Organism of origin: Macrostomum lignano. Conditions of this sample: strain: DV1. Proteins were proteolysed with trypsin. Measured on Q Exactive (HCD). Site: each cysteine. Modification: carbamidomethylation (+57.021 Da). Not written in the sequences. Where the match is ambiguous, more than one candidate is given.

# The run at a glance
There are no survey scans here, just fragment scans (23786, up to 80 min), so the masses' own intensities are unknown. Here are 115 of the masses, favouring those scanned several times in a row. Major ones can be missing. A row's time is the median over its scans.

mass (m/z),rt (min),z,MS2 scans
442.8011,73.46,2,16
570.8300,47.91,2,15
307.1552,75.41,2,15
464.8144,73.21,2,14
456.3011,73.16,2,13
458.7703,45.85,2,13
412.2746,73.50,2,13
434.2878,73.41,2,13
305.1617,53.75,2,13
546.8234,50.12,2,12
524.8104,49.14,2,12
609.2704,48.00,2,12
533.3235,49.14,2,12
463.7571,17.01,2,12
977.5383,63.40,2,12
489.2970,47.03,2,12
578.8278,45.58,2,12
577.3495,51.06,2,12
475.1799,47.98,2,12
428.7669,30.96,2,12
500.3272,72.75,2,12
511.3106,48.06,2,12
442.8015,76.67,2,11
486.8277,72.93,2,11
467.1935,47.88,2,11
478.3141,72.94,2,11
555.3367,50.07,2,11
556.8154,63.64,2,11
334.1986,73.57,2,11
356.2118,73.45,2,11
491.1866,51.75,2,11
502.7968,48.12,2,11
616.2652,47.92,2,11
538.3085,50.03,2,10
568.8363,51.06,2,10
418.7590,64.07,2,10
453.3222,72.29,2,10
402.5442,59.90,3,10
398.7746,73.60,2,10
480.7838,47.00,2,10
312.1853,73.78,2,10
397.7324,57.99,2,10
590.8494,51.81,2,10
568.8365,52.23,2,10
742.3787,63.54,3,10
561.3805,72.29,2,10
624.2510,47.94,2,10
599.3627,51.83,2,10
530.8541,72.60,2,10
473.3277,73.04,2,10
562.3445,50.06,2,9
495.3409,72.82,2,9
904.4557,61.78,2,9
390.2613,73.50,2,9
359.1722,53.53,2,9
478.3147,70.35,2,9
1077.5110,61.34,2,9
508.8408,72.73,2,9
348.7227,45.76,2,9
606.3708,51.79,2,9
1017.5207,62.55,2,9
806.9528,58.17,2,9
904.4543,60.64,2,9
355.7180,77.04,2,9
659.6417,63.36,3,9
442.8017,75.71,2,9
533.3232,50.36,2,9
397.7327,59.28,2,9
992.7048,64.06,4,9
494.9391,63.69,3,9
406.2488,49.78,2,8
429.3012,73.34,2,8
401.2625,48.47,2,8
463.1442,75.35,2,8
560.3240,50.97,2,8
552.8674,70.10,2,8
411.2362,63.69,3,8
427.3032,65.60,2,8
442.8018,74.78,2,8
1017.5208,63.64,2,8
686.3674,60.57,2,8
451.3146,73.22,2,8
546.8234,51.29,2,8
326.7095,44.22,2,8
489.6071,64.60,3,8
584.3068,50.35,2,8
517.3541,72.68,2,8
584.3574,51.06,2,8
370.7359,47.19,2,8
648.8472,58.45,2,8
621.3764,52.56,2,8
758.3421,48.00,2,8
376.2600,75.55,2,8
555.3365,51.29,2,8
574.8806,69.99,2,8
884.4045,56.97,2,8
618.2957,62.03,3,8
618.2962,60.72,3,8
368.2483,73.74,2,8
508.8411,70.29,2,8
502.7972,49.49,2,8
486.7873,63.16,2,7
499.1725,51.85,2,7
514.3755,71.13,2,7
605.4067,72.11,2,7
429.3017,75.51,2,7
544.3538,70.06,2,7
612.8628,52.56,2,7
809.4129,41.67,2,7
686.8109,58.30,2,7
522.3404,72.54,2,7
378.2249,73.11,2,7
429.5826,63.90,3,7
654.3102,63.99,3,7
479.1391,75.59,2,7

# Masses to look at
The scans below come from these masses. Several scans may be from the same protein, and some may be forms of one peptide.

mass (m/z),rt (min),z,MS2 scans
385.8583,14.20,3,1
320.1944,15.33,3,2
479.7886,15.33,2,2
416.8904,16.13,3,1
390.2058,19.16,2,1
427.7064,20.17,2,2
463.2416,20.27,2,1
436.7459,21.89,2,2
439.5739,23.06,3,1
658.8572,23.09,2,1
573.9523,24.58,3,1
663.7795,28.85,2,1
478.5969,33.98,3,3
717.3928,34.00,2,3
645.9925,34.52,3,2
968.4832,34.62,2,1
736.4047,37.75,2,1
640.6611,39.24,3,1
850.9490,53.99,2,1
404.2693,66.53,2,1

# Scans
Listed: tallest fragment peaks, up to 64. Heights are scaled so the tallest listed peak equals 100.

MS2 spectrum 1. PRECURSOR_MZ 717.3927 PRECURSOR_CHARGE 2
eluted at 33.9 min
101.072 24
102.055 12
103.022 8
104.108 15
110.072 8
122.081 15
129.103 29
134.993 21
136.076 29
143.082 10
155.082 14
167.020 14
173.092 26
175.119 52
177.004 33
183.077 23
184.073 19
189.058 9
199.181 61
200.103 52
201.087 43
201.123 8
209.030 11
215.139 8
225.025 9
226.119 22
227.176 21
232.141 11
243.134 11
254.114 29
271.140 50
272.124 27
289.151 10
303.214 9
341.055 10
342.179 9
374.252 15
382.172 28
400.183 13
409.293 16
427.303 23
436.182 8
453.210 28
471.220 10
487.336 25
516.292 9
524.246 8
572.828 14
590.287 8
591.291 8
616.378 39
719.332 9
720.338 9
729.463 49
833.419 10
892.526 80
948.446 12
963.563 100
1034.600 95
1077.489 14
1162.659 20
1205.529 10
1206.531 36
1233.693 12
Candidates, best first:
1. EAAQAAYIELAKR (0.99)
Matched peaks:
101.072 24 = immonium Q
102.055 12 = a1
103.022 8 = ?
104.108 15 = ?
110.072 8 = ?
122.081 15 = ?
129.103 29 = ?
134.993 21 = ?
136.076 29 = immonium Y
143.082 10 = int. AA
155.082 14 = ?
167.020 14 = ?
173.092 26 = a2
175.119 52 = y1
177.004 33 = ?
183.077 23 = b2-H2O
184.073 19 = ?
189.058 9 = ?
199.181 61 = ?
200.103 52 = int. AQ
201.087 43 = b2
201.123 8 = ?
209.030 11 = ?
215.139 8 = int. IE-CO
225.025 9 = ?
226.119 22 = ?
227.176 21 = ?
232.141 11 = ?
243.134 11 = int. IE
254.114 29 = b3-H2O
271.140 50 = int. AAQ
272.124 27 = b3
289.151 10 = ?
303.214 9 = y2
341.055 10 = ?
342.179 9 = int. AAQA
374.252 15 = y3
382.172 28 = b4-H2O
400.183 13 = b4
409.293 16 = ?
427.303 23 = ?
436.182 8 = ?
453.210 28 = b5-H2O
471.220 10 = b5
487.336 25 = y4
516.292 9 = ?
524.246 8 = b6-H2O
572.828 14 = y10-H2O^2+
590.287 8 = ?
591.291 8 = ?
616.378 39 = y5
719.332 9 = ?
720.338 9 = ?
729.463 49 = y6
833.419 10 = ?
892.526 80 = y7
948.446 12 = ?
963.563 100 = y8
1034.600 95 = y9
1077.489 14 = ?
1162.659 20 = y10
1205.529 10 = ?
1206.531 36 = ?
1233.693 12 = y11

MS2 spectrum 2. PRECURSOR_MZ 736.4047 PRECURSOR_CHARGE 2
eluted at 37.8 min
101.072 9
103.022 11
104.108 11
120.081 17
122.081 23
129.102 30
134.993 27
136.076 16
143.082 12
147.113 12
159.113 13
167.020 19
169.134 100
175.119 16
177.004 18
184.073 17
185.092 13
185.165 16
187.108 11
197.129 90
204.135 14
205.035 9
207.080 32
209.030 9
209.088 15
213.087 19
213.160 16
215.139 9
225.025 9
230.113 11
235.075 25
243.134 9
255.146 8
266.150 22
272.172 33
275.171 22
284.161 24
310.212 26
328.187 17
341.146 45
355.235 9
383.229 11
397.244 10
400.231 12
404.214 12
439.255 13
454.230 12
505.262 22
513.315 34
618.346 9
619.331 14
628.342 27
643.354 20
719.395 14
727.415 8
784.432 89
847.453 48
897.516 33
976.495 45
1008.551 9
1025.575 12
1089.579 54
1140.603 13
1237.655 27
Candidates, best first:
1. VSPVLEGATITEAGK (0.99)
Matched peaks:
101.072 9 = ?
103.022 11 = ?
104.108 11 = ?
120.081 17 = ?
122.081 23 = ?
129.102 30 = y1-H2O
134.993 27 = ?
136.076 16 = ?
143.082 12 = ?
147.113 12 = y1
159.113 13 = a2
167.020 19 = ?
169.134 100 = ?
175.119 16 = ?
177.004 18 = ?
184.073 17 = ?
185.092 13 = ?
185.165 16 = ?
187.108 11 = b2
197.129 90 = ?
204.135 14 = y2
205.035 9 = ?
207.080 32 = ?
209.030 9 = ?
209.088 15 = ?
213.087 19 = ?
213.160 16 = ?
215.139 9 = ?
225.025 9 = ?
230.113 11 = int. GAT
235.075 25 = ?
243.134 9 = ?
255.146 8 = ?
266.150 22 = b3-H2O
272.172 33 = ?
275.171 22 = y3
284.161 24 = b3
310.212 26 = int. PVL
328.187 17 = ?
341.146 45 = ?
355.235 9 = a4
383.229 11 = b4
397.244 10 = int. SPVL
400.231 12 = ?
404.214 12 = y4
439.255 13 = int. PVLE
454.230 12 = ?
505.262 22 = y5
513.315 34 = ?
618.346 9 = y6
619.331 14 = ?
628.342 27 = ?
643.354 20 = y13^2+
719.395 14 = y7
727.415 8 = ?
784.432 89 = ?
847.453 48 = y9
897.516 33 = ?
976.495 45 = y10
1008.551 9 = ?
1025.575 12 = ?
1089.579 54 = y11
1140.603 13 = ?
1237.655 27 = ?
Likely also present: M[Oxidation]SPDQLGVDLQPR/2 at m/z 736.37, with y1 175.119, b2 235.075, y2 272.172, y3 400.231, y4 513.315, y5 628.342, y6 727.415, y7 784.432, y8 897.516, y9 1025.575, y10 1140.603, y11 1237.655

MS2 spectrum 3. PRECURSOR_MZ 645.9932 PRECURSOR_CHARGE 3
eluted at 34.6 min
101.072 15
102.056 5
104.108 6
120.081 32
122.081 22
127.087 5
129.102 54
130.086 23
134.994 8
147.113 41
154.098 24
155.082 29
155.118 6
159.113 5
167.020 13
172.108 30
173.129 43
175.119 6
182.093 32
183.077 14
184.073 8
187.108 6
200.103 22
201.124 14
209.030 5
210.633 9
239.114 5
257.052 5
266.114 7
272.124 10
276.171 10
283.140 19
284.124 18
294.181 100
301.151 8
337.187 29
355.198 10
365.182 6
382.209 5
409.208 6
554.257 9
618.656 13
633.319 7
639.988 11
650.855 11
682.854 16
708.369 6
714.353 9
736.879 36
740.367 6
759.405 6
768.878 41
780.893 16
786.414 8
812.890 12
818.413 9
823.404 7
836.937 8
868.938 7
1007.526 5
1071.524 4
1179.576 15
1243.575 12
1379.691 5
Candidates, best first:
1. QATVGDVNTARPGM[Oxidation]LDFK (0.98)
Matched peaks:
101.072 15 = a1
102.056 5 = ?
104.108 6 = ?
120.081 32 = immonium F
122.081 22 = ?
127.087 5 = int. PG-CO
129.102 54 = y1-H2O
130.086 23 = y1-NH3
134.994 8 = ?
147.113 41 = y1
154.098 24 = ?
155.082 29 = int. PG
155.118 6 = ?
159.113 5 = ?
167.020 13 = ?
172.108 30 = a2
173.129 43 = int. TV-CO
175.119 6 = ?
182.093 32 = b2-H2O
183.077 14 = b2-NH3
184.073 8 = ?
187.108 6 = ?
200.103 22 = b2
201.124 14 = int. TV
209.030 5 = ?
210.633 9 = ?
239.114 5 = ?
257.052 5 = ?
266.114 7 = ?
272.124 10 = int. VGD
276.171 10 = y2-H2O
283.140 19 = b3-H2O
284.124 18 = b3-NH3
294.181 100 = y2
301.151 8 = b3
337.187 29 = ?
355.198 10 = ?
365.182 6 = ?
382.209 5 = b4-H2O
409.208 6 = y3
554.257 9 = b6-H2O
618.656 13 = ?
633.319 7 = y11^2+
639.988 11 = precursor-H2O^3+
650.855 11 = y12-CH4SO^2+
682.854 16 = y12^2+
708.369 6 = y13-CH4SO^2+
714.353 9 = ?
736.879 36 = y14-CH4SO^2+
740.367 6 = y13^2+
759.405 6 = y7-CH4SO
768.878 41 = y14^2+
780.893 16 = ?
786.414 8 = y15-CH4SO^2+
812.890 12 = b16-H2O^2+
818.413 9 = y15^2+
823.404 7 = y7
836.937 8 = y16-CH4SO^2+
868.938 7 = y16^2+
1007.526 5 = ?
1071.524 4 = ?
1179.576 15 = ?
1243.575 12 = ?
1379.691 5 = ?

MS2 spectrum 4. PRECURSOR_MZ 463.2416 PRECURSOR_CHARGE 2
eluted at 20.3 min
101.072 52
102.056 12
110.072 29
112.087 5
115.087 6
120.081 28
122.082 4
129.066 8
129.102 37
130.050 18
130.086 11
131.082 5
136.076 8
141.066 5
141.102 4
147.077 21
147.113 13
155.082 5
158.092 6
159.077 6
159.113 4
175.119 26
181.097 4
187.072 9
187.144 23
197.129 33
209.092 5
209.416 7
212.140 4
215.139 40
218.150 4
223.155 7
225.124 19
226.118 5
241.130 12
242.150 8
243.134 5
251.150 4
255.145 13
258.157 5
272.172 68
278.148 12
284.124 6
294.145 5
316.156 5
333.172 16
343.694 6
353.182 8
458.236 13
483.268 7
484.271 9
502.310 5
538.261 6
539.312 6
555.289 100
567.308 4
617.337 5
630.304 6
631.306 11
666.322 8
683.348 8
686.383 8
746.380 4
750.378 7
Candidates, best first:
1. ELQPGEPR (0.99)
Matched peaks:
101.072 52 = immonium Q
102.056 12 = a1
110.072 29 = ?
112.087 5 = immonium R-NH3
115.087 6 = ?
120.081 28 = ?
122.082 4 = ?
129.066 8 = ?
129.102 37 = ?
130.050 18 = ?
130.086 11 = ?
131.082 5 = ?
136.076 8 = ?
141.066 5 = ?
141.102 4 = ?
147.077 21 = ?
147.113 13 = ?
155.082 5 = int. PG
158.092 6 = y1-NH3
159.077 6 = int. GE-CO
159.113 4 = ?
175.119 26 = y1
181.097 4 = ?
187.072 9 = int. GE
187.144 23 = ?
197.129 33 = ?
209.092 5 = ?
209.416 7 = ?
212.140 4 = ?
215.139 40 = a2
218.150 4 = ?
223.155 7 = ?
225.124 19 = b2-H2O
226.118 5 = int. QP
241.130 12 = ?
242.150 8 = int. LQ
243.134 5 = b2
251.150 4 = ?
255.145 13 = y2-NH3
258.157 5 = ?
272.172 68 = y2
278.148 12 = y5^2+
284.124 6 = int. PGE
294.145 5 = ?
316.156 5 = ?
333.172 16 = y6-H2O^2+
343.694 6 = ?
353.182 8 = b3-H2O
458.236 13 = y4
483.268 7 = ?
484.271 9 = ?
502.310 5 = ?
538.261 6 = y5-NH3
539.312 6 = ?
555.289 100 = y5
567.308 4 = ?
617.337 5 = ?
630.304 6 = ?
631.306 11 = ?
666.322 8 = y6-NH3
683.348 8 = y6
686.383 8 = ?
746.380 4 = ?
750.378 7 = ?

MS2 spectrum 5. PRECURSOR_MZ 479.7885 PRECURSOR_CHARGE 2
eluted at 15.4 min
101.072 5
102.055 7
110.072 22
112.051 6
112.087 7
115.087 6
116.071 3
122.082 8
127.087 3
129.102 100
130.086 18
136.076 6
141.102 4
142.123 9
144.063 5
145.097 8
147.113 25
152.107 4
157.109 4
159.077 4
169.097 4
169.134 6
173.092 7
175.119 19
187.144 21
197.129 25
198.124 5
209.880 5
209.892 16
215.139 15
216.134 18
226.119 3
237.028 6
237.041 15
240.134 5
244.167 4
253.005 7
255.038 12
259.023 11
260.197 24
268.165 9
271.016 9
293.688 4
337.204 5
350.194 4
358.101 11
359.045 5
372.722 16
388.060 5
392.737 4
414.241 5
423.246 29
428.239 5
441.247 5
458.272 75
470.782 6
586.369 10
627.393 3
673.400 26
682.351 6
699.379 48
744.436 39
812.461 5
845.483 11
Candidates, best first:
1. LTASKPVSR (0.99)
Matched peaks:
101.072 5 = ?
102.055 7 = ?
110.072 22 = ?
112.051 6 = ?
112.087 7 = immonium R-NH3
115.087 6 = ?
116.071 3 = ?
122.082 8 = ?
127.087 3 = ?
129.102 100 = ?
130.086 18 = ?
136.076 6 = ?
141.102 4 = ?
142.123 9 = ?
144.063 5 = ?
145.097 8 = ?
147.113 25 = ?
152.107 4 = ?
157.109 4 = y1-H2O
159.077 4 = ?
169.097 4 = ?
169.134 6 = ?
173.092 7 = ?
175.119 19 = y1
187.144 21 = a2
197.129 25 = b2-H2O
198.124 5 = ?
209.880 5 = ?
209.892 16 = ?
215.139 15 = b2
216.134 18 = ?
226.119 3 = ?
237.028 6 = ?
237.041 15 = ?
240.134 5 = ?
244.167 4 = ?
253.005 7 = ?
255.038 12 = ?
259.023 11 = ?
260.197 24 = ?
268.165 9 = b3-H2O
271.016 9 = ?
293.688 4 = y5^2+
337.204 5 = y6^2+
350.194 4 = ?
358.101 11 = ?
359.045 5 = ?
372.722 16 = y7^2+
388.060 5 = ?
392.737 4 = ?
414.241 5 = y8-H2O^2+
423.246 29 = y8^2+
428.239 5 = ?
441.247 5 = y4-NH3
458.272 75 = y4
470.782 6 = precursor-H2O^2+
586.369 10 = y5
627.393 3 = ?
673.400 26 = y6
682.351 6 = ?
699.379 48 = ?
744.436 39 = y7
812.461 5 = ?
845.483 11 = y8

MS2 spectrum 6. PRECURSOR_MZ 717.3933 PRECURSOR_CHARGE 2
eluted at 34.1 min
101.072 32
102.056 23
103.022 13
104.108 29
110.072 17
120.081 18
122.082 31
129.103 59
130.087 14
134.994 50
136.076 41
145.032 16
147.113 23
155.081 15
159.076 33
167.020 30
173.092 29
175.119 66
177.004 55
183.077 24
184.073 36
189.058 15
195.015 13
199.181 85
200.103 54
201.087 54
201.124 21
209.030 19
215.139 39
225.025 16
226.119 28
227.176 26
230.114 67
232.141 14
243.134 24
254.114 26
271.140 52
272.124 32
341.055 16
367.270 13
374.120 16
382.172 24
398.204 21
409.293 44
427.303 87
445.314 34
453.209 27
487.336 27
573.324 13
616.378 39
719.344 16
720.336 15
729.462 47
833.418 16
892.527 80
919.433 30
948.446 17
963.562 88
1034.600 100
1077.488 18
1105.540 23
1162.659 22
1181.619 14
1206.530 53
Same precursor as scan 1 and at about the same time. Shared peaks include that scan's y1, y4, y5, y6, y7, y8, y9 and y10.
Candidates, best first:
1. EAAQAAYIELAKR (0.99)
Matched peaks:
101.072 32 = immonium Q
102.056 23 = a1
103.022 13 = ?
104.108 29 = ?
110.072 17 = ?
120.081 18 = ?
122.082 31 = ?
129.103 59 = ?
130.087 14 = ?
134.994 50 = ?
136.076 41 = immonium Y
145.032 16 = ?
147.113 23 = ?
155.081 15 = ?
159.076 33 = ?
167.020 30 = ?
173.092 29 = a2
175.119 66 = y1
177.004 55 = ?
183.077 24 = b2-H2O
184.073 36 = ?
189.058 15 = ?
195.015 13 = ?
199.181 85 = ?
200.103 54 = ?
201.087 54 = b2
201.124 21 = ?
209.030 19 = ?
215.139 39 = ?
225.025 16 = ?
226.119 28 = ?
227.176 26 = ?
230.114 67 = ?
232.141 14 = ?
243.134 24 = ?
254.114 26 = b3-H2O
271.140 52 = int. AAQ
272.124 32 = b3
341.055 16 = ?
367.270 13 = ?
374.120 16 = ?
382.172 24 = b4-H2O
398.204 21 = ?
409.293 44 = ?
427.303 87 = ?
445.314 34 = ?
453.209 27 = b5-H2O
487.336 27 = y4
573.324 13 = y10-NH3^2+
616.378 39 = y5
719.344 16 = ?
720.336 15 = ?
729.462 47 = y6
833.418 16 = ?
892.527 80 = y7
919.433 30 = ?
948.446 17 = ?
963.562 88 = y8
1034.600 100 = y9
1077.488 18 = ?
1105.540 23 = ?
1162.659 22 = y10
1181.619 14 = ?
1206.530 53 = ?

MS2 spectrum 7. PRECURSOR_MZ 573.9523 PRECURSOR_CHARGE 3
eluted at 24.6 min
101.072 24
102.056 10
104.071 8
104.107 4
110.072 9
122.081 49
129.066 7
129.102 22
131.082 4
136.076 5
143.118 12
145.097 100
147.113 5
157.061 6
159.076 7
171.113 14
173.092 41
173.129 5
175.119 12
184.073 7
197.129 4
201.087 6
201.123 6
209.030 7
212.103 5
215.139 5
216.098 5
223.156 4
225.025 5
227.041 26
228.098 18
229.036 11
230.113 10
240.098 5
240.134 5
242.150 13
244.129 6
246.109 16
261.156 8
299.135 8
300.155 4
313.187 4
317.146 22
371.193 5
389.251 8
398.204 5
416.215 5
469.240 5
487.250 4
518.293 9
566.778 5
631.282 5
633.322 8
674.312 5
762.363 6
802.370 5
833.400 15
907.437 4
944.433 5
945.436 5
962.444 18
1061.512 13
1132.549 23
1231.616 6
Candidates, best first:
1. TASSAAVAVEAEDEKNK (0.99)
Matched peaks:
101.072 24 = ?
102.056 10 = immonium E
104.071 8 = ?
104.107 4 = ?
110.072 9 = ?
122.081 49 = ?
129.066 7 = ?
129.102 22 = y1-H2O
131.082 4 = y2^2+
136.076 5 = ?
143.118 12 = ?
145.097 100 = a2
147.113 5 = y1
157.061 6 = ?
159.076 7 = ?
171.113 14 = ?
173.092 41 = b2
173.129 5 = ?
175.119 12 = ?
184.073 7 = ?
197.129 4 = ?
201.087 6 = ?
201.123 6 = ?
209.030 7 = ?
212.103 5 = int. SAA-H2O
215.139 5 = ?
216.098 5 = ?
223.156 4 = ?
225.025 5 = ?
227.041 26 = ?
228.098 18 = int. ASS-H2O
229.036 11 = ?
230.113 10 = int. SAA
240.098 5 = ?
240.134 5 = ?
242.150 13 = int. AAV
244.129 6 = y2-NH3
246.109 16 = int. ASS
261.156 8 = y2
299.135 8 = ?
300.155 4 = int. AVE
313.187 4 = int. AAVA
317.146 22 = int. ASSA
371.193 5 = int. AVEA
389.251 8 = y3
398.204 5 = ?
416.215 5 = ?
469.240 5 = ?
487.250 4 = ?
518.293 9 = y4
566.778 5 = y10^2+
631.282 5 = ?
633.322 8 = y5
674.312 5 = ?
762.363 6 = y6
802.370 5 = ?
833.400 15 = y7
907.437 4 = ?
944.433 5 = y8-H2O
945.436 5 = y8-H2O isotope
962.444 18 = y8
1061.512 13 = y9
1132.549 23 = y10
1231.616 6 = y11

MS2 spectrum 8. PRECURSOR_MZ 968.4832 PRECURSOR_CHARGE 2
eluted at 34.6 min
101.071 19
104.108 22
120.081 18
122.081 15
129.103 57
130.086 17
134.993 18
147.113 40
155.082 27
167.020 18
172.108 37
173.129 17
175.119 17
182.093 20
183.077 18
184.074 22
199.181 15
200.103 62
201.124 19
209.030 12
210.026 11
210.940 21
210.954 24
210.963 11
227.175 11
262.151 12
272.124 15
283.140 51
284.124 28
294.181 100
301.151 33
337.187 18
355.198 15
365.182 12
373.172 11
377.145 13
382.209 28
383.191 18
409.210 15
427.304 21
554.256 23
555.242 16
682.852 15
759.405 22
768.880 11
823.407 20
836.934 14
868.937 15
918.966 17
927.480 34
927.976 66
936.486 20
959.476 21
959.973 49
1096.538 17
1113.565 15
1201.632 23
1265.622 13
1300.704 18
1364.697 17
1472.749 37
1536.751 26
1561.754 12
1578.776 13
The same neutral mass as scan 3, in a different charge state and at about the same time. Shared peaks include scan 3's b3, y1, y2, y3, y7, y12^2+, y14^2+ and y16^2+.
Candidates, best first:
1. QATVGDVNTARPGM[Oxidation]LDFK (0.98)
Matched peaks:
101.071 19 = a1
104.108 22 = ?
120.081 18 = immonium F
122.081 15 = ?
129.103 57 = y1-H2O
130.086 17 = y1-NH3
134.993 18 = ?
147.113 40 = y1
155.082 27 = int. PG
167.020 18 = ?
172.108 37 = a2
173.129 17 = int. TV-CO
175.119 17 = ?
182.093 20 = b2-H2O
183.077 18 = b2-NH3
184.074 22 = ?
199.181 15 = ?
200.103 62 = b2
201.124 19 = int. TV
209.030 12 = ?
210.026 11 = ?
210.940 21 = ?
210.954 24 = ?
210.963 11 = ?
227.175 11 = ?
262.151 12 = ?
272.124 15 = int. VGD
283.140 51 = b3-H2O
284.124 28 = b3-NH3
294.181 100 = y2
301.151 33 = b3
337.187 18 = ?
355.198 15 = ?
365.182 12 = ?
373.172 11 = int. TVGD
377.145 13 = ?
382.209 28 = b4-H2O
383.191 18 = b4-NH3
409.210 15 = y3
427.304 21 = ?
554.256 23 = b6-H2O
555.242 16 = b6-NH3
682.852 15 = y12^2+
759.405 22 = y7-CH4SO
768.880 11 = y14^2+
823.407 20 = y7
836.934 14 = y16-CH4SO^2+
868.937 15 = y16^2+
918.966 17 = ?
927.480 34 = ?
927.976 66 = ?
936.486 20 = precursor-CH4SO^2+
959.476 21 = precursor-H2O^2+
959.973 49 = precursor-NH3^2+
1096.538 17 = b11-NH3
1113.565 15 = b11
1201.632 23 = y11-CH4SO
1265.622 13 = y11
1300.704 18 = y12-CH4SO
1364.697 17 = y12
1472.749 37 = y14-CH4SO
1536.751 26 = y14
1561.754 12 = ?
1578.776 13 = ?

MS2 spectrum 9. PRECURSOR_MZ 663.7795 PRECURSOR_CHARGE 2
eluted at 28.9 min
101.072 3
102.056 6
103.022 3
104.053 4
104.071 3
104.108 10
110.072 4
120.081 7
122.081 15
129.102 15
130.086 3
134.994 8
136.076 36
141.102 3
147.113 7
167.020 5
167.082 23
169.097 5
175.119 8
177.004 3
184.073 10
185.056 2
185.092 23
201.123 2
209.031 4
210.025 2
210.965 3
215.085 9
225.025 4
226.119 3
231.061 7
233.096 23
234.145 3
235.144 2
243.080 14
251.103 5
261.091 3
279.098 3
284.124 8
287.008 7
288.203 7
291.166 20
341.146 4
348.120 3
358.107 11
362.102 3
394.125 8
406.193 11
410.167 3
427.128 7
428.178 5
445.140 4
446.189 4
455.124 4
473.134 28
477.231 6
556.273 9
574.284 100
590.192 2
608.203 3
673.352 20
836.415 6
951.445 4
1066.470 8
Candidates, best first:
1. EMDDYVPADGSK (0.99)
Matched peaks:
101.072 3 = ?
102.056 6 = a1
103.022 3 = ?
104.053 4 = immonium M
104.071 3 = ?
104.108 10 = ?
110.072 4 = ?
120.081 7 = ?
122.081 15 = ?
129.102 15 = y1-H2O
130.086 3 = y1-NH3
134.994 8 = ?
136.076 36 = immonium Y
141.102 3 = int. PA-CO
147.113 7 = y1
167.020 5 = ?
167.082 23 = ?
169.097 5 = int. PA
175.119 8 = ?
177.004 3 = ?
184.073 10 = ?
185.056 2 = ?
185.092 23 = ?
201.123 2 = ?
209.031 4 = ?
210.025 2 = ?
210.965 3 = ?
215.085 9 = ?
225.025 4 = ?
226.119 3 = ?
231.061 7 = int. DD
233.096 23 = a2
234.145 3 = y2
235.144 2 = ?
243.080 14 = b2-H2O
251.103 5 = int. DY-CO
261.091 3 = b2
279.098 3 = int. DY
284.124 8 = int. PAD
287.008 7 = ?
288.203 7 = ?
291.166 20 = y3
341.146 4 = int. PADG
348.120 3 = a3
358.107 11 = b3-H2O
362.102 3 = int. MDD
394.125 8 = int. DDY
406.193 11 = y4
410.167 3 = ?
427.128 7 = ?
428.178 5 = int. PADGS
445.140 4 = ?
446.189 4 = ?
455.124 4 = ?
473.134 28 = b4-H2O
477.231 6 = y5
556.273 9 = y6-H2O
574.284 100 = y6
590.192 2 = ?
608.203 3 = ?
673.352 20 = y7
836.415 6 = y8
951.445 4 = y9
1066.470 8 = y10

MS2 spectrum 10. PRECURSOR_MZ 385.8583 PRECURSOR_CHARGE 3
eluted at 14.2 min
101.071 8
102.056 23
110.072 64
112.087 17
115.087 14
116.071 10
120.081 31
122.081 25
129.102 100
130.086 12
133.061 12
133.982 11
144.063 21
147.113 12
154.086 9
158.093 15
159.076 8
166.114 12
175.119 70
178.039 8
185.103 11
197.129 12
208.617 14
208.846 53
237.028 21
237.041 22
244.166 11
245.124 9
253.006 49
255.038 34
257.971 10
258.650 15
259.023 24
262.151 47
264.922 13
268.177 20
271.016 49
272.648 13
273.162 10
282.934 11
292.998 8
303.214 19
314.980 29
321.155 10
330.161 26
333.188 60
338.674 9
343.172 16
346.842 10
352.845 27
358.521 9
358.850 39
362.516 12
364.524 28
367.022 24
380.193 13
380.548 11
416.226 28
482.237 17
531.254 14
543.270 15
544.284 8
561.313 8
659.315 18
Candidates, best first:
1. KRFEDM[Oxidation]ASR (0.99)
Matched peaks:
101.071 8 = ?
102.056 23 = immonium E
110.072 64 = ?
112.087 17 = immonium R-NH3
115.087 14 = ?
116.071 10 = ?
120.081 31 = immonium F
122.081 25 = ?
129.102 100 = ?
130.086 12 = ?
133.061 12 = ?
133.982 11 = ?
144.063 21 = ?
147.113 12 = ?
154.086 9 = ?
158.093 15 = y1-NH3
159.076 8 = ?
166.114 12 = ?
175.119 70 = y1
178.039 8 = ?
185.103 11 = ?
197.129 12 = ?
208.617 14 = ?
208.846 53 = ?
237.028 21 = ?
237.041 22 = ?
244.166 11 = ?
245.124 9 = y2-NH3
253.006 49 = ?
255.038 34 = ?
257.971 10 = ?
258.650 15 = ?
259.023 24 = ?
262.151 47 = y2
264.922 13 = ?
268.177 20 = b2-NH3
271.016 49 = ?
272.648 13 = b4-NH3^2+
273.162 10 = ?
282.934 11 = ?
292.998 8 = ?
303.214 19 = ?
314.980 29 = ?
321.155 10 = ?
330.161 26 = b5-NH3^2+
333.188 60 = y3
338.674 9 = b5^2+
343.172 16 = ?
346.842 10 = ?
352.845 27 = ?
358.521 9 = ?
358.850 39 = ?
362.516 12 = ?
364.524 28 = precursor-CH4SO^3+
367.022 24 = ?
380.193 13 = ?
380.548 11 = ?
416.226 28 = y4-CH4SO
482.237 17 = ?
531.254 14 = y5-CH4SO
543.270 15 = ?
544.284 8 = b4-NH3
561.313 8 = b4
659.315 18 = b5-NH3

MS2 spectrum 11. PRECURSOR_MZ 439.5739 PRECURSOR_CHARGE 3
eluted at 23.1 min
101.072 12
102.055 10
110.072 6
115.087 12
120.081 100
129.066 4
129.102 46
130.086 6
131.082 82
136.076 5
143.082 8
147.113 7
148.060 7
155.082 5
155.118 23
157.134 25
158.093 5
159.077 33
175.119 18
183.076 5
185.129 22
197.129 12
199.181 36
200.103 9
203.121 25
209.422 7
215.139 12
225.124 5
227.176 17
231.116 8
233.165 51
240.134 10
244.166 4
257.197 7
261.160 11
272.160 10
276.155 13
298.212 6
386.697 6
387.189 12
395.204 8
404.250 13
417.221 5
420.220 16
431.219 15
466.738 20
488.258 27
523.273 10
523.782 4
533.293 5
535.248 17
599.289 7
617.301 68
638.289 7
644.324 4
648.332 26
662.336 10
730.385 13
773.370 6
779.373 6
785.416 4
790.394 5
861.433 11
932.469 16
Candidates, best first:
1. SALLAAQEEKKE (0.99)
Matched peaks:
101.072 12 = immonium Q
102.055 10 = immonium E
110.072 6 = ?
115.087 12 = ?
120.081 100 = ?
129.066 4 = ?
129.102 46 = ?
130.086 6 = ?
131.082 82 = a2
136.076 5 = ?
143.082 8 = ?
147.113 7 = ?
148.060 7 = y1
155.082 5 = ?
155.118 23 = ?
157.134 25 = ?
158.093 5 = ?
159.077 33 = b2
175.119 18 = ?
183.076 5 = ?
185.129 22 = ?
197.129 12 = ?
199.181 36 = ?
200.103 9 = ?
203.121 25 = ?
209.422 7 = ?
215.139 12 = ?
225.124 5 = ?
227.176 17 = ?
231.116 8 = ?
233.165 51 = ?
240.134 10 = ?
244.166 4 = a3
257.197 7 = ?
261.160 11 = ?
272.160 10 = b3
276.155 13 = y2
298.212 6 = int. ALL
386.697 6 = y6-H2O^2+
387.189 12 = y6-NH3^2+
395.204 8 = ?
404.250 13 = y3
417.221 5 = ?
420.220 16 = ?
431.219 15 = y7^2+
466.738 20 = y8^2+
488.258 27 = ?
523.273 10 = ?
523.782 4 = ?
533.293 5 = y4
535.248 17 = ?
599.289 7 = ?
617.301 68 = ?
638.289 7 = ?
644.324 4 = y5-H2O
648.332 26 = ?
662.336 10 = y5
730.385 13 = ?
773.370 6 = y6-NH3
779.373 6 = ?
785.416 4 = ?
790.394 5 = y6
861.433 11 = y7
932.469 16 = y8

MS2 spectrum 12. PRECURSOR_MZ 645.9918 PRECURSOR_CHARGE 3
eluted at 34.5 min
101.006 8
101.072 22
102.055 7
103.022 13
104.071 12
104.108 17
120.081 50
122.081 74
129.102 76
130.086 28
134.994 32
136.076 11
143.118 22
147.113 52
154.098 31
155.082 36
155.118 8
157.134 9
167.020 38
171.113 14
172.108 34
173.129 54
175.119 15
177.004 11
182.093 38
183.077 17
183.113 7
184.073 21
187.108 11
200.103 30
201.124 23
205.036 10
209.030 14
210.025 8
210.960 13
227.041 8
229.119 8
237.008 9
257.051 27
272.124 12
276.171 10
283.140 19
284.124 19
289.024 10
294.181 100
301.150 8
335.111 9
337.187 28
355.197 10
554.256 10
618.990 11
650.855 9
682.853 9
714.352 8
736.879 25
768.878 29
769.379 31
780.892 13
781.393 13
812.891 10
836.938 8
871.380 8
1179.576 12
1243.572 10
Same neutral mass as scan 8, in a different charge state and at about the same time. Recurring here: scan 8's b2, b3, y1, y2, y12^2+ and y14^2+.
Candidates, best first:
1. QATVGDVNTARPGM[Oxidation]LDFK (0.90)
Matched peaks:
101.006 8 = ?
101.072 22 = a1
102.055 7 = ?
103.022 13 = ?
104.071 12 = ?
104.108 17 = ?
120.081 50 = immonium F
122.081 74 = ?
129.102 76 = y1-H2O
130.086 28 = y1-NH3
134.994 32 = ?
136.076 11 = ?
143.118 22 = ?
147.113 52 = y1
154.098 31 = ?
155.082 36 = ?
155.118 8 = ?
157.134 9 = ?
167.020 38 = ?
171.113 14 = ?
172.108 34 = a2
173.129 54 = ?
175.119 15 = ?
177.004 11 = ?
182.093 38 = b2-H2O
183.077 17 = b2-NH3
183.113 7 = ?
184.073 21 = ?
187.108 11 = ?
200.103 30 = b2
201.124 23 = ?
205.036 10 = ?
209.030 14 = ?
210.025 8 = ?
210.960 13 = ?
227.041 8 = ?
229.119 8 = ?
237.008 9 = ?
257.051 27 = ?
272.124 12 = int. VGD
276.171 10 = y2-H2O
283.140 19 = b3-H2O
284.124 19 = b3-NH3
289.024 10 = ?
294.181 100 = y2
301.150 8 = b3
335.111 9 = ?
337.187 28 = ?
355.197 10 = ?
554.256 10 = b6-H2O
618.990 11 = ?
650.855 9 = y12-CH4SO^2+
682.853 9 = y12^2+
714.352 8 = ?
736.879 25 = y14-CH4SO^2+
768.878 29 = y14^2+
769.379 31 = y14^2+ isotope
780.892 13 = ?
781.393 13 = ?
812.891 10 = b16-H2O^2+
836.938 8 = ?
871.380 8 = ?
1179.576 12 = ?
1243.572 10 = ?

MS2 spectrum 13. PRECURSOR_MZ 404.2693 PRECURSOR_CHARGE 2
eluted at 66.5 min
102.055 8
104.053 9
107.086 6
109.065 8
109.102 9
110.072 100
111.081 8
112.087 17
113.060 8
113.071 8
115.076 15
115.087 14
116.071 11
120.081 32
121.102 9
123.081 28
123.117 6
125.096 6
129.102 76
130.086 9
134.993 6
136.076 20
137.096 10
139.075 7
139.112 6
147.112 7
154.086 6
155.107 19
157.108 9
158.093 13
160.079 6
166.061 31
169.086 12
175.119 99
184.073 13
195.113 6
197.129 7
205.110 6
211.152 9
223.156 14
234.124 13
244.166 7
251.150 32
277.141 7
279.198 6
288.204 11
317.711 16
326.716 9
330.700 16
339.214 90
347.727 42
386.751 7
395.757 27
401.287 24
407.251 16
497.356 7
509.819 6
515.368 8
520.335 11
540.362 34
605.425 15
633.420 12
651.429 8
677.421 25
Candidates, best first: none found

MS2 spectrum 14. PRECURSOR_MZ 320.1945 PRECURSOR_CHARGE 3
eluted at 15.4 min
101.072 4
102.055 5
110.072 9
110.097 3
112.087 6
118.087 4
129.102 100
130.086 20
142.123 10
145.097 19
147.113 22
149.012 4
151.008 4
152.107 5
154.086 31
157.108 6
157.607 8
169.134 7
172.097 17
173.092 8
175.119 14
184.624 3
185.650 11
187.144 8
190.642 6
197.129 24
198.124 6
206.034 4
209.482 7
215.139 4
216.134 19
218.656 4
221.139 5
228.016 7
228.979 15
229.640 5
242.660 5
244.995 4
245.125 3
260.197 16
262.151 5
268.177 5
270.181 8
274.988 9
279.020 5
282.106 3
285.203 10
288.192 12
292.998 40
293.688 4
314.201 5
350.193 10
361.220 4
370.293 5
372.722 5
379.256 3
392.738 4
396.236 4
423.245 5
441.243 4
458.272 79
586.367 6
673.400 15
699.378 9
Same neutral mass as scan 5, in a different charge state and at about the same time. Recurring here: that scan's b2, y1, y4, y5, y5^2+, y6, y7^2+ and y8^2+.
Candidates, best first:
1. LTASKPVSR (0.99)
Matched peaks:
101.072 4 = ?
102.055 5 = ?
110.072 9 = ?
110.097 3 = ?
112.087 6 = immonium R-NH3
118.087 4 = ?
129.102 100 = ?
130.086 20 = ?
142.123 10 = ?
145.097 19 = ?
147.113 22 = ?
149.012 4 = ?
151.008 4 = ?
152.107 5 = ?
154.086 31 = ?
157.108 6 = y1-H2O
157.607 8 = ?
169.134 7 = ?
172.097 17 = ?
173.092 8 = ?
175.119 14 = y1
184.624 3 = ?
185.650 11 = ?
187.144 8 = a2
190.642 6 = ?
197.129 24 = b2-H2O
198.124 6 = ?
206.034 4 = ?
209.482 7 = ?
215.139 4 = b2
216.134 19 = ?
218.656 4 = ?
221.139 5 = ?
228.016 7 = ?
228.979 15 = ?
229.640 5 = y4^2+
242.660 5 = ?
244.995 4 = ?
245.125 3 = y2-NH3
260.197 16 = ?
262.151 5 = y2
268.177 5 = ?
270.181 8 = ?
274.988 9 = ?
279.020 5 = ?
282.106 3 = ?
285.203 10 = ?
288.192 12 = ?
292.998 40 = ?
293.688 4 = y5^2+
314.201 5 = ?
350.193 10 = ?
361.220 4 = y3
370.293 5 = ?
372.722 5 = y7^2+
379.256 3 = ?
392.738 4 = ?
396.236 4 = ?
423.245 5 = y8^2+
441.243 4 = y4-NH3
458.272 79 = y4
586.367 6 = y5
673.400 15 = y6
699.378 9 = ?

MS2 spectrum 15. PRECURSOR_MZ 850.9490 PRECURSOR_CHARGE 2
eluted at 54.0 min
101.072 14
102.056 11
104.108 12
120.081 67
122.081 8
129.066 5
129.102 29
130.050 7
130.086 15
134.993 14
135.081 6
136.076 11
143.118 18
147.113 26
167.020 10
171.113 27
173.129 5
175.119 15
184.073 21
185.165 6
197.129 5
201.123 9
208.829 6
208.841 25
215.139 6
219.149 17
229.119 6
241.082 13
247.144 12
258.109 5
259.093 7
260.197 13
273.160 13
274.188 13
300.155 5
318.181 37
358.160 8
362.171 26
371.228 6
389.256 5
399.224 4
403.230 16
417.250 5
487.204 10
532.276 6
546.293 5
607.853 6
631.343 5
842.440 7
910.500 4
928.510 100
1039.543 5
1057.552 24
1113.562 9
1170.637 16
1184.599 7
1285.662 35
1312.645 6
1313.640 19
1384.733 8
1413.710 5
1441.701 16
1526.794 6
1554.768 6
Candidates, best first: unassigned
Some peaks fit a peptide that may have been co-isolated: AVFVDLEPTVIDEVR/2 at m/z 851.46, with b2 171.113, y1 175.119, y2 274.188, b3 318.181, y3 403.230, b4 417.250, b5 532.276, y5 631.343, y8 928.510, y9 1057.552, y10 1170.637, y11 1285.662, y12 1384.733

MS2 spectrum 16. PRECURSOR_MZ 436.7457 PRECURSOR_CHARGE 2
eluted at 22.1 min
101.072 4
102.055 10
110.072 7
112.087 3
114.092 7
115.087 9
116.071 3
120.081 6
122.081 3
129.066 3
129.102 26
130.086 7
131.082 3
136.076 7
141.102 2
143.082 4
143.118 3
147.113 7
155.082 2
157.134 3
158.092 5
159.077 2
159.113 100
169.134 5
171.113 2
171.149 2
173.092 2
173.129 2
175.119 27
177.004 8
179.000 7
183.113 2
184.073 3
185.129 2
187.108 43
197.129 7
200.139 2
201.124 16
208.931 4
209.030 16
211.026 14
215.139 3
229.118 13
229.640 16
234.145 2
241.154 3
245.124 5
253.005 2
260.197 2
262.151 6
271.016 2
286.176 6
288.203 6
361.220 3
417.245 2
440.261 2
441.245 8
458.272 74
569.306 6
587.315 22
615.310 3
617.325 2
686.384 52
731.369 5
Candidates, best first:
1. SVVEPVSR (0.99)
Matched peaks:
101.072 4 = ?
102.055 10 = immonium E
110.072 7 = ?
112.087 3 = immonium R-NH3
114.092 7 = ?
115.087 9 = ?
116.071 3 = ?
120.081 6 = ?
122.081 3 = ?
129.066 3 = ?
129.102 26 = ?
130.086 7 = ?
131.082 3 = ?
136.076 7 = ?
141.102 2 = ?
143.082 4 = ?
143.118 3 = ?
147.113 7 = ?
155.082 2 = ?
157.134 3 = ?
158.092 5 = y1-NH3
159.077 2 = ?
159.113 100 = a2
169.134 5 = int. PV-CO
171.113 2 = ?
171.149 2 = ?
173.092 2 = ?
173.129 2 = ?
175.119 27 = y1
177.004 8 = ?
179.000 7 = ?
183.113 2 = ?
184.073 3 = ?
185.129 2 = ?
187.108 43 = b2
197.129 7 = int. PV
200.139 2 = ?
201.124 16 = int. VE-CO
208.931 4 = ?
209.030 16 = ?
211.026 14 = ?
215.139 3 = ?
229.118 13 = int. VE
229.640 16 = y4^2+
234.145 2 = ?
241.154 3 = ?
245.124 5 = y2-NH3
253.005 2 = ?
260.197 2 = ?
262.151 6 = y2
271.016 2 = ?
286.176 6 = b3
288.203 6 = ?
361.220 3 = y3
417.245 2 = ?
440.261 2 = y4-H2O
441.245 8 = y4-NH3
458.272 74 = y4
569.306 6 = y5-H2O
587.315 22 = y5
615.310 3 = ?
617.325 2 = ?
686.384 52 = y6
731.369 5 = ?

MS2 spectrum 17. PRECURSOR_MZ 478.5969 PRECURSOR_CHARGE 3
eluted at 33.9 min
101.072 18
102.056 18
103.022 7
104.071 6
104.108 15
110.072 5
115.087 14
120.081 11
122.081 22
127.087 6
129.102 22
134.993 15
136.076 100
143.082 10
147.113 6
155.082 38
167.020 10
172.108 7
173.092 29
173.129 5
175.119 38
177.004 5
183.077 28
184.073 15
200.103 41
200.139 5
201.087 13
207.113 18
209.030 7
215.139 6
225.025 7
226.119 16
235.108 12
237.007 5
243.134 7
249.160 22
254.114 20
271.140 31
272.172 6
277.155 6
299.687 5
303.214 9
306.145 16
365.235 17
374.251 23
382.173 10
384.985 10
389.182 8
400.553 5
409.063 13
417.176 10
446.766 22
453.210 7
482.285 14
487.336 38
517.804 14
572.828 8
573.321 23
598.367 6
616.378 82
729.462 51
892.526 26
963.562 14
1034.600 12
The same neutral mass as scan 1, at another charge and at about the same time. The peaks in common include scan 1's y2, y3, y4, y5, y6, y7, y8 and y9.
Candidates, best first:
1. EAAQAAYIELAKR (0.99)
Matched peaks:
101.072 18 = immonium Q
102.056 18 = a1
103.022 7 = ?
104.071 6 = ?
104.108 15 = ?
110.072 5 = ?
115.087 14 = int. AA-CO
120.081 11 = ?
122.081 22 = ?
127.087 6 = ?
129.102 22 = ?
134.993 15 = ?
136.076 100 = immonium Y
143.082 10 = int. AA
147.113 6 = ?
155.082 38 = ?
167.020 10 = ?
172.108 7 = int. AQ-CO
173.092 29 = a2
173.129 5 = ?
175.119 38 = y1
177.004 5 = ?
183.077 28 = b2-H2O
184.073 15 = ?
200.103 41 = int. AQ
200.139 5 = int. AK
201.087 13 = b2
207.113 18 = int. AY-CO
209.030 7 = ?
215.139 6 = int. IE-CO
225.025 7 = ?
226.119 16 = ?
235.108 12 = int. AY
237.007 5 = ?
243.134 7 = int. IE
249.160 22 = int. YI-CO
254.114 20 = b3-H2O
271.140 31 = int. AAQ
272.172 6 = ?
277.155 6 = int. YI
299.687 5 = y5-H2O^2+
303.214 9 = y2
306.145 16 = int. AAY
365.235 17 = y6^2+
374.251 23 = y3
382.173 10 = b4-H2O
384.985 10 = ?
389.182 8 = ?
400.553 5 = ?
409.063 13 = ?
417.176 10 = ?
446.766 22 = y7^2+
453.210 7 = b5-H2O
482.285 14 = y8^2+
487.336 38 = y4
517.804 14 = y9^2+
572.828 8 = y10-H2O^2+
573.321 23 = y10-NH3^2+
598.367 6 = y5-H2O
616.378 82 = y5
729.462 51 = y6
892.526 26 = y7
963.562 14 = y8
1034.600 12 = y9

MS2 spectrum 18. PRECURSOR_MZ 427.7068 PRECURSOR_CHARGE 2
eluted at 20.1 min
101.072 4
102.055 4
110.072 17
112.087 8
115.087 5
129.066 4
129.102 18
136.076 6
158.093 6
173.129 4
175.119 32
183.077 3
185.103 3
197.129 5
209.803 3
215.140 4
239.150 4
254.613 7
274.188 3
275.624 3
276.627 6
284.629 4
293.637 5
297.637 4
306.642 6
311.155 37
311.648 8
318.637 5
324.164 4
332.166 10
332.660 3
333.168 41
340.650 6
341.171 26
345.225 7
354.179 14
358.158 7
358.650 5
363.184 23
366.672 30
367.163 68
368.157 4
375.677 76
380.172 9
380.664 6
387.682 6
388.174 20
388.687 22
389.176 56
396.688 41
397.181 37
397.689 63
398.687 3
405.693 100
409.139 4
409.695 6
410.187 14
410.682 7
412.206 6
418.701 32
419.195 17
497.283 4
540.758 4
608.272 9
Candidates, best first: not identified

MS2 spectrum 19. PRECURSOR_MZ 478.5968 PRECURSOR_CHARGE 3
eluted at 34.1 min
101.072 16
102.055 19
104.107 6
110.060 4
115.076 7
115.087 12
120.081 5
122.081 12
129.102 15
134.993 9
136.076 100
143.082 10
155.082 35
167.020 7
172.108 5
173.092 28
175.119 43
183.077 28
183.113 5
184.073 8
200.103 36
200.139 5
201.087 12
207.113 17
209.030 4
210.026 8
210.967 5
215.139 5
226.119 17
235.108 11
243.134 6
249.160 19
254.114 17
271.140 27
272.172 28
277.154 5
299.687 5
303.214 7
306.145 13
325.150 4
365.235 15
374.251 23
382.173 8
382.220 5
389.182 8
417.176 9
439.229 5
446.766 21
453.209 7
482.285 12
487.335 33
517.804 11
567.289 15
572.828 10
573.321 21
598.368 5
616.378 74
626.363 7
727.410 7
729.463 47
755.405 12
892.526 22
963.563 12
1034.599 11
The same precursor as scan 17 and at about the same time. The peaks in common include scan 17's y6, y6^2+, y7, y7^2+, y8, y8^2+, y9 and y9^2+.
Candidates, best first:
1. EAAQAAYIELAKR (0.99)
Matched peaks:
101.072 16 = immonium Q
102.055 19 = a1
104.107 6 = ?
110.060 4 = ?
115.076 7 = ?
115.087 12 = int. AA-CO
120.081 5 = ?
122.081 12 = ?
129.102 15 = ?
134.993 9 = ?
136.076 100 = immonium Y
143.082 10 = int. AA
155.082 35 = ?
167.020 7 = ?
172.108 5 = int. AQ-CO
173.092 28 = a2
175.119 43 = y1
183.077 28 = b2-H2O
183.113 5 = ?
184.073 8 = ?
200.103 36 = int. AQ
200.139 5 = int. AK
201.087 12 = b2
207.113 17 = int. AY-CO
209.030 4 = ?
210.026 8 = ?
210.967 5 = ?
215.139 5 = int. IE-CO
226.119 17 = ?
235.108 11 = int. AY
243.134 6 = int. IE
249.160 19 = int. YI-CO
254.114 17 = b3-H2O
271.140 27 = int. AAQ
272.172 28 = ?
277.154 5 = int. YI
299.687 5 = y5-H2O^2+
303.214 7 = y2
306.145 13 = int. AAY
325.150 4 = ?
365.235 15 = y6^2+
374.251 23 = y3
382.173 8 = b4-H2O
382.220 5 = ?
389.182 8 = ?
417.176 9 = ?
439.229 5 = ?
446.766 21 = y7^2+
453.209 7 = b5-H2O
482.285 12 = y8^2+
487.335 33 = y4
517.804 11 = y9^2+
567.289 15 = ?
572.828 10 = y10-H2O^2+
573.321 21 = y10-NH3^2+
598.368 5 = y5-H2O
616.378 74 = y5
626.363 7 = ?
727.410 7 = ?
729.463 47 = y6
755.405 12 = ?
892.526 22 = y7
963.563 12 = y8
1034.599 11 = y9

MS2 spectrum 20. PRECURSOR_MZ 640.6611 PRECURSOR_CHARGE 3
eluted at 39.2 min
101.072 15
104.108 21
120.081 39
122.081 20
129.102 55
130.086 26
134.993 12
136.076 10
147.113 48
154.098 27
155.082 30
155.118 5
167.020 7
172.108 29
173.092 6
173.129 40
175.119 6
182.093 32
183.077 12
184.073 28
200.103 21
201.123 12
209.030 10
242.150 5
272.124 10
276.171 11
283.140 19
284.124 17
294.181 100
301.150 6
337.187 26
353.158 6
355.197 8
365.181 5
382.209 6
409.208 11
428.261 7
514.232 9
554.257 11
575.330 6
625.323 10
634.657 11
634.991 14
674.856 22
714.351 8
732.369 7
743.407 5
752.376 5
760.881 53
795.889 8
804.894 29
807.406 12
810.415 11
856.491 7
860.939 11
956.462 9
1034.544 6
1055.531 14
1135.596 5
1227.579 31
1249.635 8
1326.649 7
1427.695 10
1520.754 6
Compared with scan 8, the neutral mass is about 15.99 Da lighter. Recurring here: that scan's b2, b3, y1, y2 and y3. Shifted by that mass, divided by the ion's charge: scan 8's y7 to 807.406, y11 to 1249.635, y12^2+ to 674.856, y14 to 1520.754, y14^2+ to 760.881.
Candidates, best first:
1. QATVGDVNTARPGMLDFK (0.99)
Matched peaks:
101.072 15 = a1
104.108 21 = ?
120.081 39 = immonium F
122.081 20 = ?
129.102 55 = y1-H2O
130.086 26 = y1-NH3
134.993 12 = ?
136.076 10 = ?
147.113 48 = y1
154.098 27 = ?
155.082 30 = int. PG
155.118 5 = ?
167.020 7 = ?
172.108 29 = a2
173.092 6 = int. AT
173.129 40 = int. TV-CO
175.119 6 = ?
182.093 32 = b2-H2O
183.077 12 = b2-NH3
184.073 28 = ?
200.103 21 = b2
201.123 12 = int. TV
209.030 10 = ?
242.150 5 = ?
272.124 10 = int. VGD
276.171 11 = y2-H2O
283.140 19 = b3-H2O
284.124 17 = b3-NH3
294.181 100 = y2
301.150 6 = b3
337.187 26 = ?
353.158 6 = ?
355.197 8 = ?
365.181 5 = ?
382.209 6 = b4-H2O
409.208 11 = y3
428.261 7 = ?
514.232 9 = int. PGMLD
554.257 11 = b6-H2O
575.330 6 = ?
625.323 10 = y11^2+
634.657 11 = precursor-H2O^3+
634.991 14 = precursor-H2O^3+ isotope
674.856 22 = y12^2+
714.351 8 = ?
732.369 7 = y13^2+
743.407 5 = ?
752.376 5 = ?
760.881 53 = y14^2+
795.889 8 = ?
804.894 29 = b16-H2O^2+
807.406 12 = y7
810.415 11 = y15^2+
856.491 7 = ?
860.939 11 = y16^2+
956.462 9 = ?
1034.544 6 = y9
1055.531 14 = ?
1135.596 5 = y10
1227.579 31 = ?
1249.635 8 = y11
1326.649 7 = ?
1427.695 10 = ?
1520.754 6 = y14

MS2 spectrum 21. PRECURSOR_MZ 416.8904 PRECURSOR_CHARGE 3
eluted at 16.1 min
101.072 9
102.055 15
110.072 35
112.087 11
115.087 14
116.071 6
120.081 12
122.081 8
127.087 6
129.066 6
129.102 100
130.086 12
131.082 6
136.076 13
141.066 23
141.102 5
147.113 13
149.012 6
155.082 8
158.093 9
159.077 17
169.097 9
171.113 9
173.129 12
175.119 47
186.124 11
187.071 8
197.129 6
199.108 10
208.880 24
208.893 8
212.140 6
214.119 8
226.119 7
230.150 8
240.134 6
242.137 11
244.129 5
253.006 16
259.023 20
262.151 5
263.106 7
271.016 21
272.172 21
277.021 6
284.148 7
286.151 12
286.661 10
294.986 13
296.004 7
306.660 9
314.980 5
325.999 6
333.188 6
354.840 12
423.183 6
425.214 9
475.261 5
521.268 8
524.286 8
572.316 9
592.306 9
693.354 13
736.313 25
Candidates, best first:
1. VNVDKTASTGTR (0.90)
Matched peaks:
101.072 9 = ?
102.055 15 = ?
110.072 35 = ?
112.087 11 = immonium R-NH3
115.087 14 = ?
116.071 6 = ?
120.081 12 = ?
122.081 8 = ?
127.087 6 = ?
129.066 6 = ?
129.102 100 = ?
130.086 12 = ?
131.082 6 = ?
136.076 13 = ?
141.066 23 = ?
141.102 5 = ?
147.113 13 = ?
149.012 6 = ?
155.082 8 = ?
158.093 9 = y1-NH3
159.077 17 = ?
169.097 9 = ?
171.113 9 = ?
173.129 12 = ?
175.119 47 = y1
186.124 11 = a2
187.071 8 = ?
197.129 6 = ?
199.108 10 = ?
208.880 24 = ?
208.893 8 = ?
212.140 6 = ?
214.119 8 = b2
226.119 7 = ?
230.150 8 = ?
240.134 6 = ?
242.137 11 = ?
244.129 5 = ?
253.006 16 = ?
259.023 20 = ?
262.151 5 = ?
263.106 7 = ?
271.016 21 = ?
272.172 21 = ?
277.021 6 = ?
284.148 7 = ?
286.151 12 = ?
286.661 10 = ?
294.986 13 = ?
296.004 7 = ?
306.660 9 = ?
314.980 5 = ?
325.999 6 = ?
333.188 6 = y3
354.840 12 = ?
423.183 6 = ?
425.214 9 = ?
475.261 5 = ?
521.268 8 = y5
524.286 8 = ?
572.316 9 = ?
592.306 9 = y6
693.354 13 = y7
736.313 25 = ?

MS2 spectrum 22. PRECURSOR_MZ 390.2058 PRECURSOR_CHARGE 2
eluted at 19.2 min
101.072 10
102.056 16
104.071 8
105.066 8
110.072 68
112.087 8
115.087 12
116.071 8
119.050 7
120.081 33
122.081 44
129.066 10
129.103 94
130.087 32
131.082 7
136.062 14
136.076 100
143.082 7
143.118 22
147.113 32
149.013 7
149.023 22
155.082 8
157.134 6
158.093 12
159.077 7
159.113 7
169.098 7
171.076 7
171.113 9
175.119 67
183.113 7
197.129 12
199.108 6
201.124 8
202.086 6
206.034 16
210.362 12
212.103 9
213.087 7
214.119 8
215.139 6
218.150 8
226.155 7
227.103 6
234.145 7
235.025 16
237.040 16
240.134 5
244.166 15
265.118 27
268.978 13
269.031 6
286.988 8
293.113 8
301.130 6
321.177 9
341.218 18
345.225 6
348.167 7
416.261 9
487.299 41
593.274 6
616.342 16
Candidates, best first:
1. YEAAAVR (0.90)
Matched peaks:
101.072 10 = ?
102.056 16 = immonium E
104.071 8 = ?
105.066 8 = ?
110.072 68 = ?
112.087 8 = immonium R-NH3
115.087 12 = ?
116.071 8 = ?
119.050 7 = ?
120.081 33 = ?
122.081 44 = ?
129.066 10 = ?
129.103 94 = ?
130.087 32 = ?
131.082 7 = ?
136.062 14 = ?
136.076 100 = immonium Y
143.082 7 = ?
143.118 22 = ?
147.113 32 = ?
149.013 7 = ?
149.023 22 = ?
155.082 8 = ?
157.134 6 = ?
158.093 12 = y1-NH3
159.077 7 = ?
159.113 7 = ?
169.098 7 = ?
171.076 7 = ?
171.113 9 = ?
175.119 67 = y1
183.113 7 = ?
197.129 12 = ?
199.108 6 = ?
201.124 8 = ?
202.086 6 = ?
206.034 16 = ?
210.362 12 = ?
212.103 9 = ?
213.087 7 = ?
214.119 8 = int. AAA
215.139 6 = ?
218.150 8 = ?
226.155 7 = ?
227.103 6 = ?
234.145 7 = ?
235.025 16 = ?
237.040 16 = ?
240.134 5 = ?
244.166 15 = ?
265.118 27 = a2
268.978 13 = ?
269.031 6 = ?
286.988 8 = ?
293.113 8 = b2
301.130 6 = ?
321.177 9 = ?
341.218 18 = ?
345.225 6 = y3
348.167 7 = ?
416.261 9 = y4
487.299 41 = y5
593.274 6 = ?
616.342 16 = y6

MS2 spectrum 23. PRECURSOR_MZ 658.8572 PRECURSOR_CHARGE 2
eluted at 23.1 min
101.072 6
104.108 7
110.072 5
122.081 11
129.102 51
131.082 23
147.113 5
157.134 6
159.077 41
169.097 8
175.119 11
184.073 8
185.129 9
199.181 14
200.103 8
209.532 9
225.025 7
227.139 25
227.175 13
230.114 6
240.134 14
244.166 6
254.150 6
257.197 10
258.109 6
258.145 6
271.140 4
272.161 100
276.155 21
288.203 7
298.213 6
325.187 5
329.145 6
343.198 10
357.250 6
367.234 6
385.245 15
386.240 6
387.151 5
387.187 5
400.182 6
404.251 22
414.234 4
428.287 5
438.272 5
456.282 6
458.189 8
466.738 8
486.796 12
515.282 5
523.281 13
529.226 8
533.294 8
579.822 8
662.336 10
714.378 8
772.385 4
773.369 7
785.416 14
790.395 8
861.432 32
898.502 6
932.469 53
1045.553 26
Same neutral mass as scan 11, in a different charge state and at about the same time. Recurring here: scan 11's y2, y3, y4, y5, y6, y7, y8 and y8^2+.
Candidates, best first:
1. SALLAAQEEKKE (0.99)
Matched peaks:
101.072 6 = immonium Q
104.108 7 = ?
110.072 5 = ?
122.081 11 = ?
129.102 51 = ?
131.082 23 = a2
147.113 5 = ?
157.134 6 = int. AL-CO
159.077 41 = b2
169.097 8 = ?
175.119 11 = ?
184.073 8 = ?
185.129 9 = int. AL
199.181 14 = int. LL-CO
200.103 8 = int. AQ
209.532 9 = ?
225.025 7 = ?
227.139 25 = ?
227.175 13 = int. LL
230.114 6 = int. QE-CO
240.134 14 = ?
244.166 6 = a3
254.150 6 = b3-H2O
257.197 10 = int. KK
258.109 6 = int. QE
258.145 6 = y2-H2O
271.140 4 = int. AAQ
272.161 100 = b3
276.155 21 = y2
288.203 7 = ?
298.213 6 = int. ALL
325.187 5 = ?
329.145 6 = int. AQE
343.198 10 = ?
357.250 6 = a4
367.234 6 = b4-H2O
385.245 15 = b4
386.240 6 = y3-H2O
387.151 5 = int. QEE
387.187 5 = y6-NH3^2+
400.182 6 = int. AAQE
404.251 22 = y3
414.234 4 = ?
428.287 5 = a5
438.272 5 = b5-H2O
456.282 6 = b5
458.189 8 = int. AQEE
466.738 8 = y8^2+
486.796 12 = ?
515.282 5 = y4-H2O
523.281 13 = y9^2+
529.226 8 = ?
533.294 8 = y4
579.822 8 = y10^2+
662.336 10 = y5
714.378 8 = ?
772.385 4 = y6-H2O
773.369 7 = y6-NH3
785.416 14 = ?
790.395 8 = y6
861.432 32 = y7
898.502 6 = ?
932.469 53 = y8
1045.553 26 = y9

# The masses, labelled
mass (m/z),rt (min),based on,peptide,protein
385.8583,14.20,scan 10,KRFEDM[Oxidation]ASR,High mobility group protein (A0A1I8IJA4)
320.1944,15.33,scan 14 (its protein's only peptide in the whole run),LTASKPVSR,VWFA domain-containing protein (A0A1I8INN6) (rests on one peptide)
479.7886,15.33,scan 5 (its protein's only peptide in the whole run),LTASKPVSR,VWFA domain-containing protein (A0A1I8INN6) (rests on one peptide)
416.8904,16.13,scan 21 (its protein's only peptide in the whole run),VNVDKTASTGTR,Reverse transcriptase domain-containing protein (A0A1I8GJT8) (rests on one peptide)
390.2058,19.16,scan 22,YEAAAVR,High mobility group protein (A0A1I8IJA4)
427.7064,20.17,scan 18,unlabelled,-
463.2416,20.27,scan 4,ELQPGEPR,Alanine dehydrogenase/pyridine nucleotide transhydrogenase N-terminal domain-containing protein (A0A267GYK0)
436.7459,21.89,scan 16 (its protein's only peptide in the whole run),SVVEPVSR,Gamma-glutamyltranspeptidase 1 (A0A1I8G993) (rests on one peptide)
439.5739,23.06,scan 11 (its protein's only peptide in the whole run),SALLAAQEEKKE,"Glutaredoxin-related protein 5, mitochondrial (A0A267FPQ9) (rests on one peptide)"
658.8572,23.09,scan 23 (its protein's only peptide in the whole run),SALLAAQEEKKE,"Glutaredoxin-related protein 5, mitochondrial (A0A267FPQ9) (rests on one peptide)"
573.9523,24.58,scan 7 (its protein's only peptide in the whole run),TASSAAVAVEAEDEKNK,Uncharacterized protein (A0A267GS92) (rests on one peptide)
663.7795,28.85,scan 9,EMDDYVPADGSK,High mobility group protein (A0A1I8IJA4)
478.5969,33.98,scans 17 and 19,EAAQAAYIELAKR,ACB domain-containing protein (A0A267GI81)
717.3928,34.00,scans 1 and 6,EAAQAAYIELAKR,ACB domain-containing protein (A0A267GI81)
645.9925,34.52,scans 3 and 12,QATVGDVNTARPGM[Oxidation]LDFK,ACB domain-containing protein (A0A267GI81)
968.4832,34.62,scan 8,QATVGDVNTARPGM[Oxidation]LDFK,ACB domain-containing protein (A0A267GI81)
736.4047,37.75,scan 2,VSPVLEGATITEAGK,Alanine dehydrogenase/pyridine nucleotide transhydrogenase N-terminal domain-containing protein (A0A267GYK0)
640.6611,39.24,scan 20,QATVGDVNTARPGMLDFK,ACB domain-containing protein (A0A267GI81)
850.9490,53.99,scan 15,unlabelled,-
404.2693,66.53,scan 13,unlabelled,-

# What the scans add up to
- Scans 1, 3, 6, 8, 12, 17, 19 and 20: 2 peptides of ACB domain-containing protein (BOX15_Mlig011452g1, A0A267GI81). These scans cover residues 31-48 and 65-77 of its 84 residues.
- Scans 2 and 4: 2 peptides of Alanine dehydrogenase/pyridine nucleotide transhydrogenase N-terminal domain-containing protein (BOX15_Mlig019856g1, A0A267GYK0). These scans cover residues 352-359 and 408-422 of its 439 residues.
- Scans 9, 10 and 22: 3 peptides of High mobility group protein (A0A1I8IJA4). These scans cover residues 57-65, 73-84 and 144-150 of its 195 residues.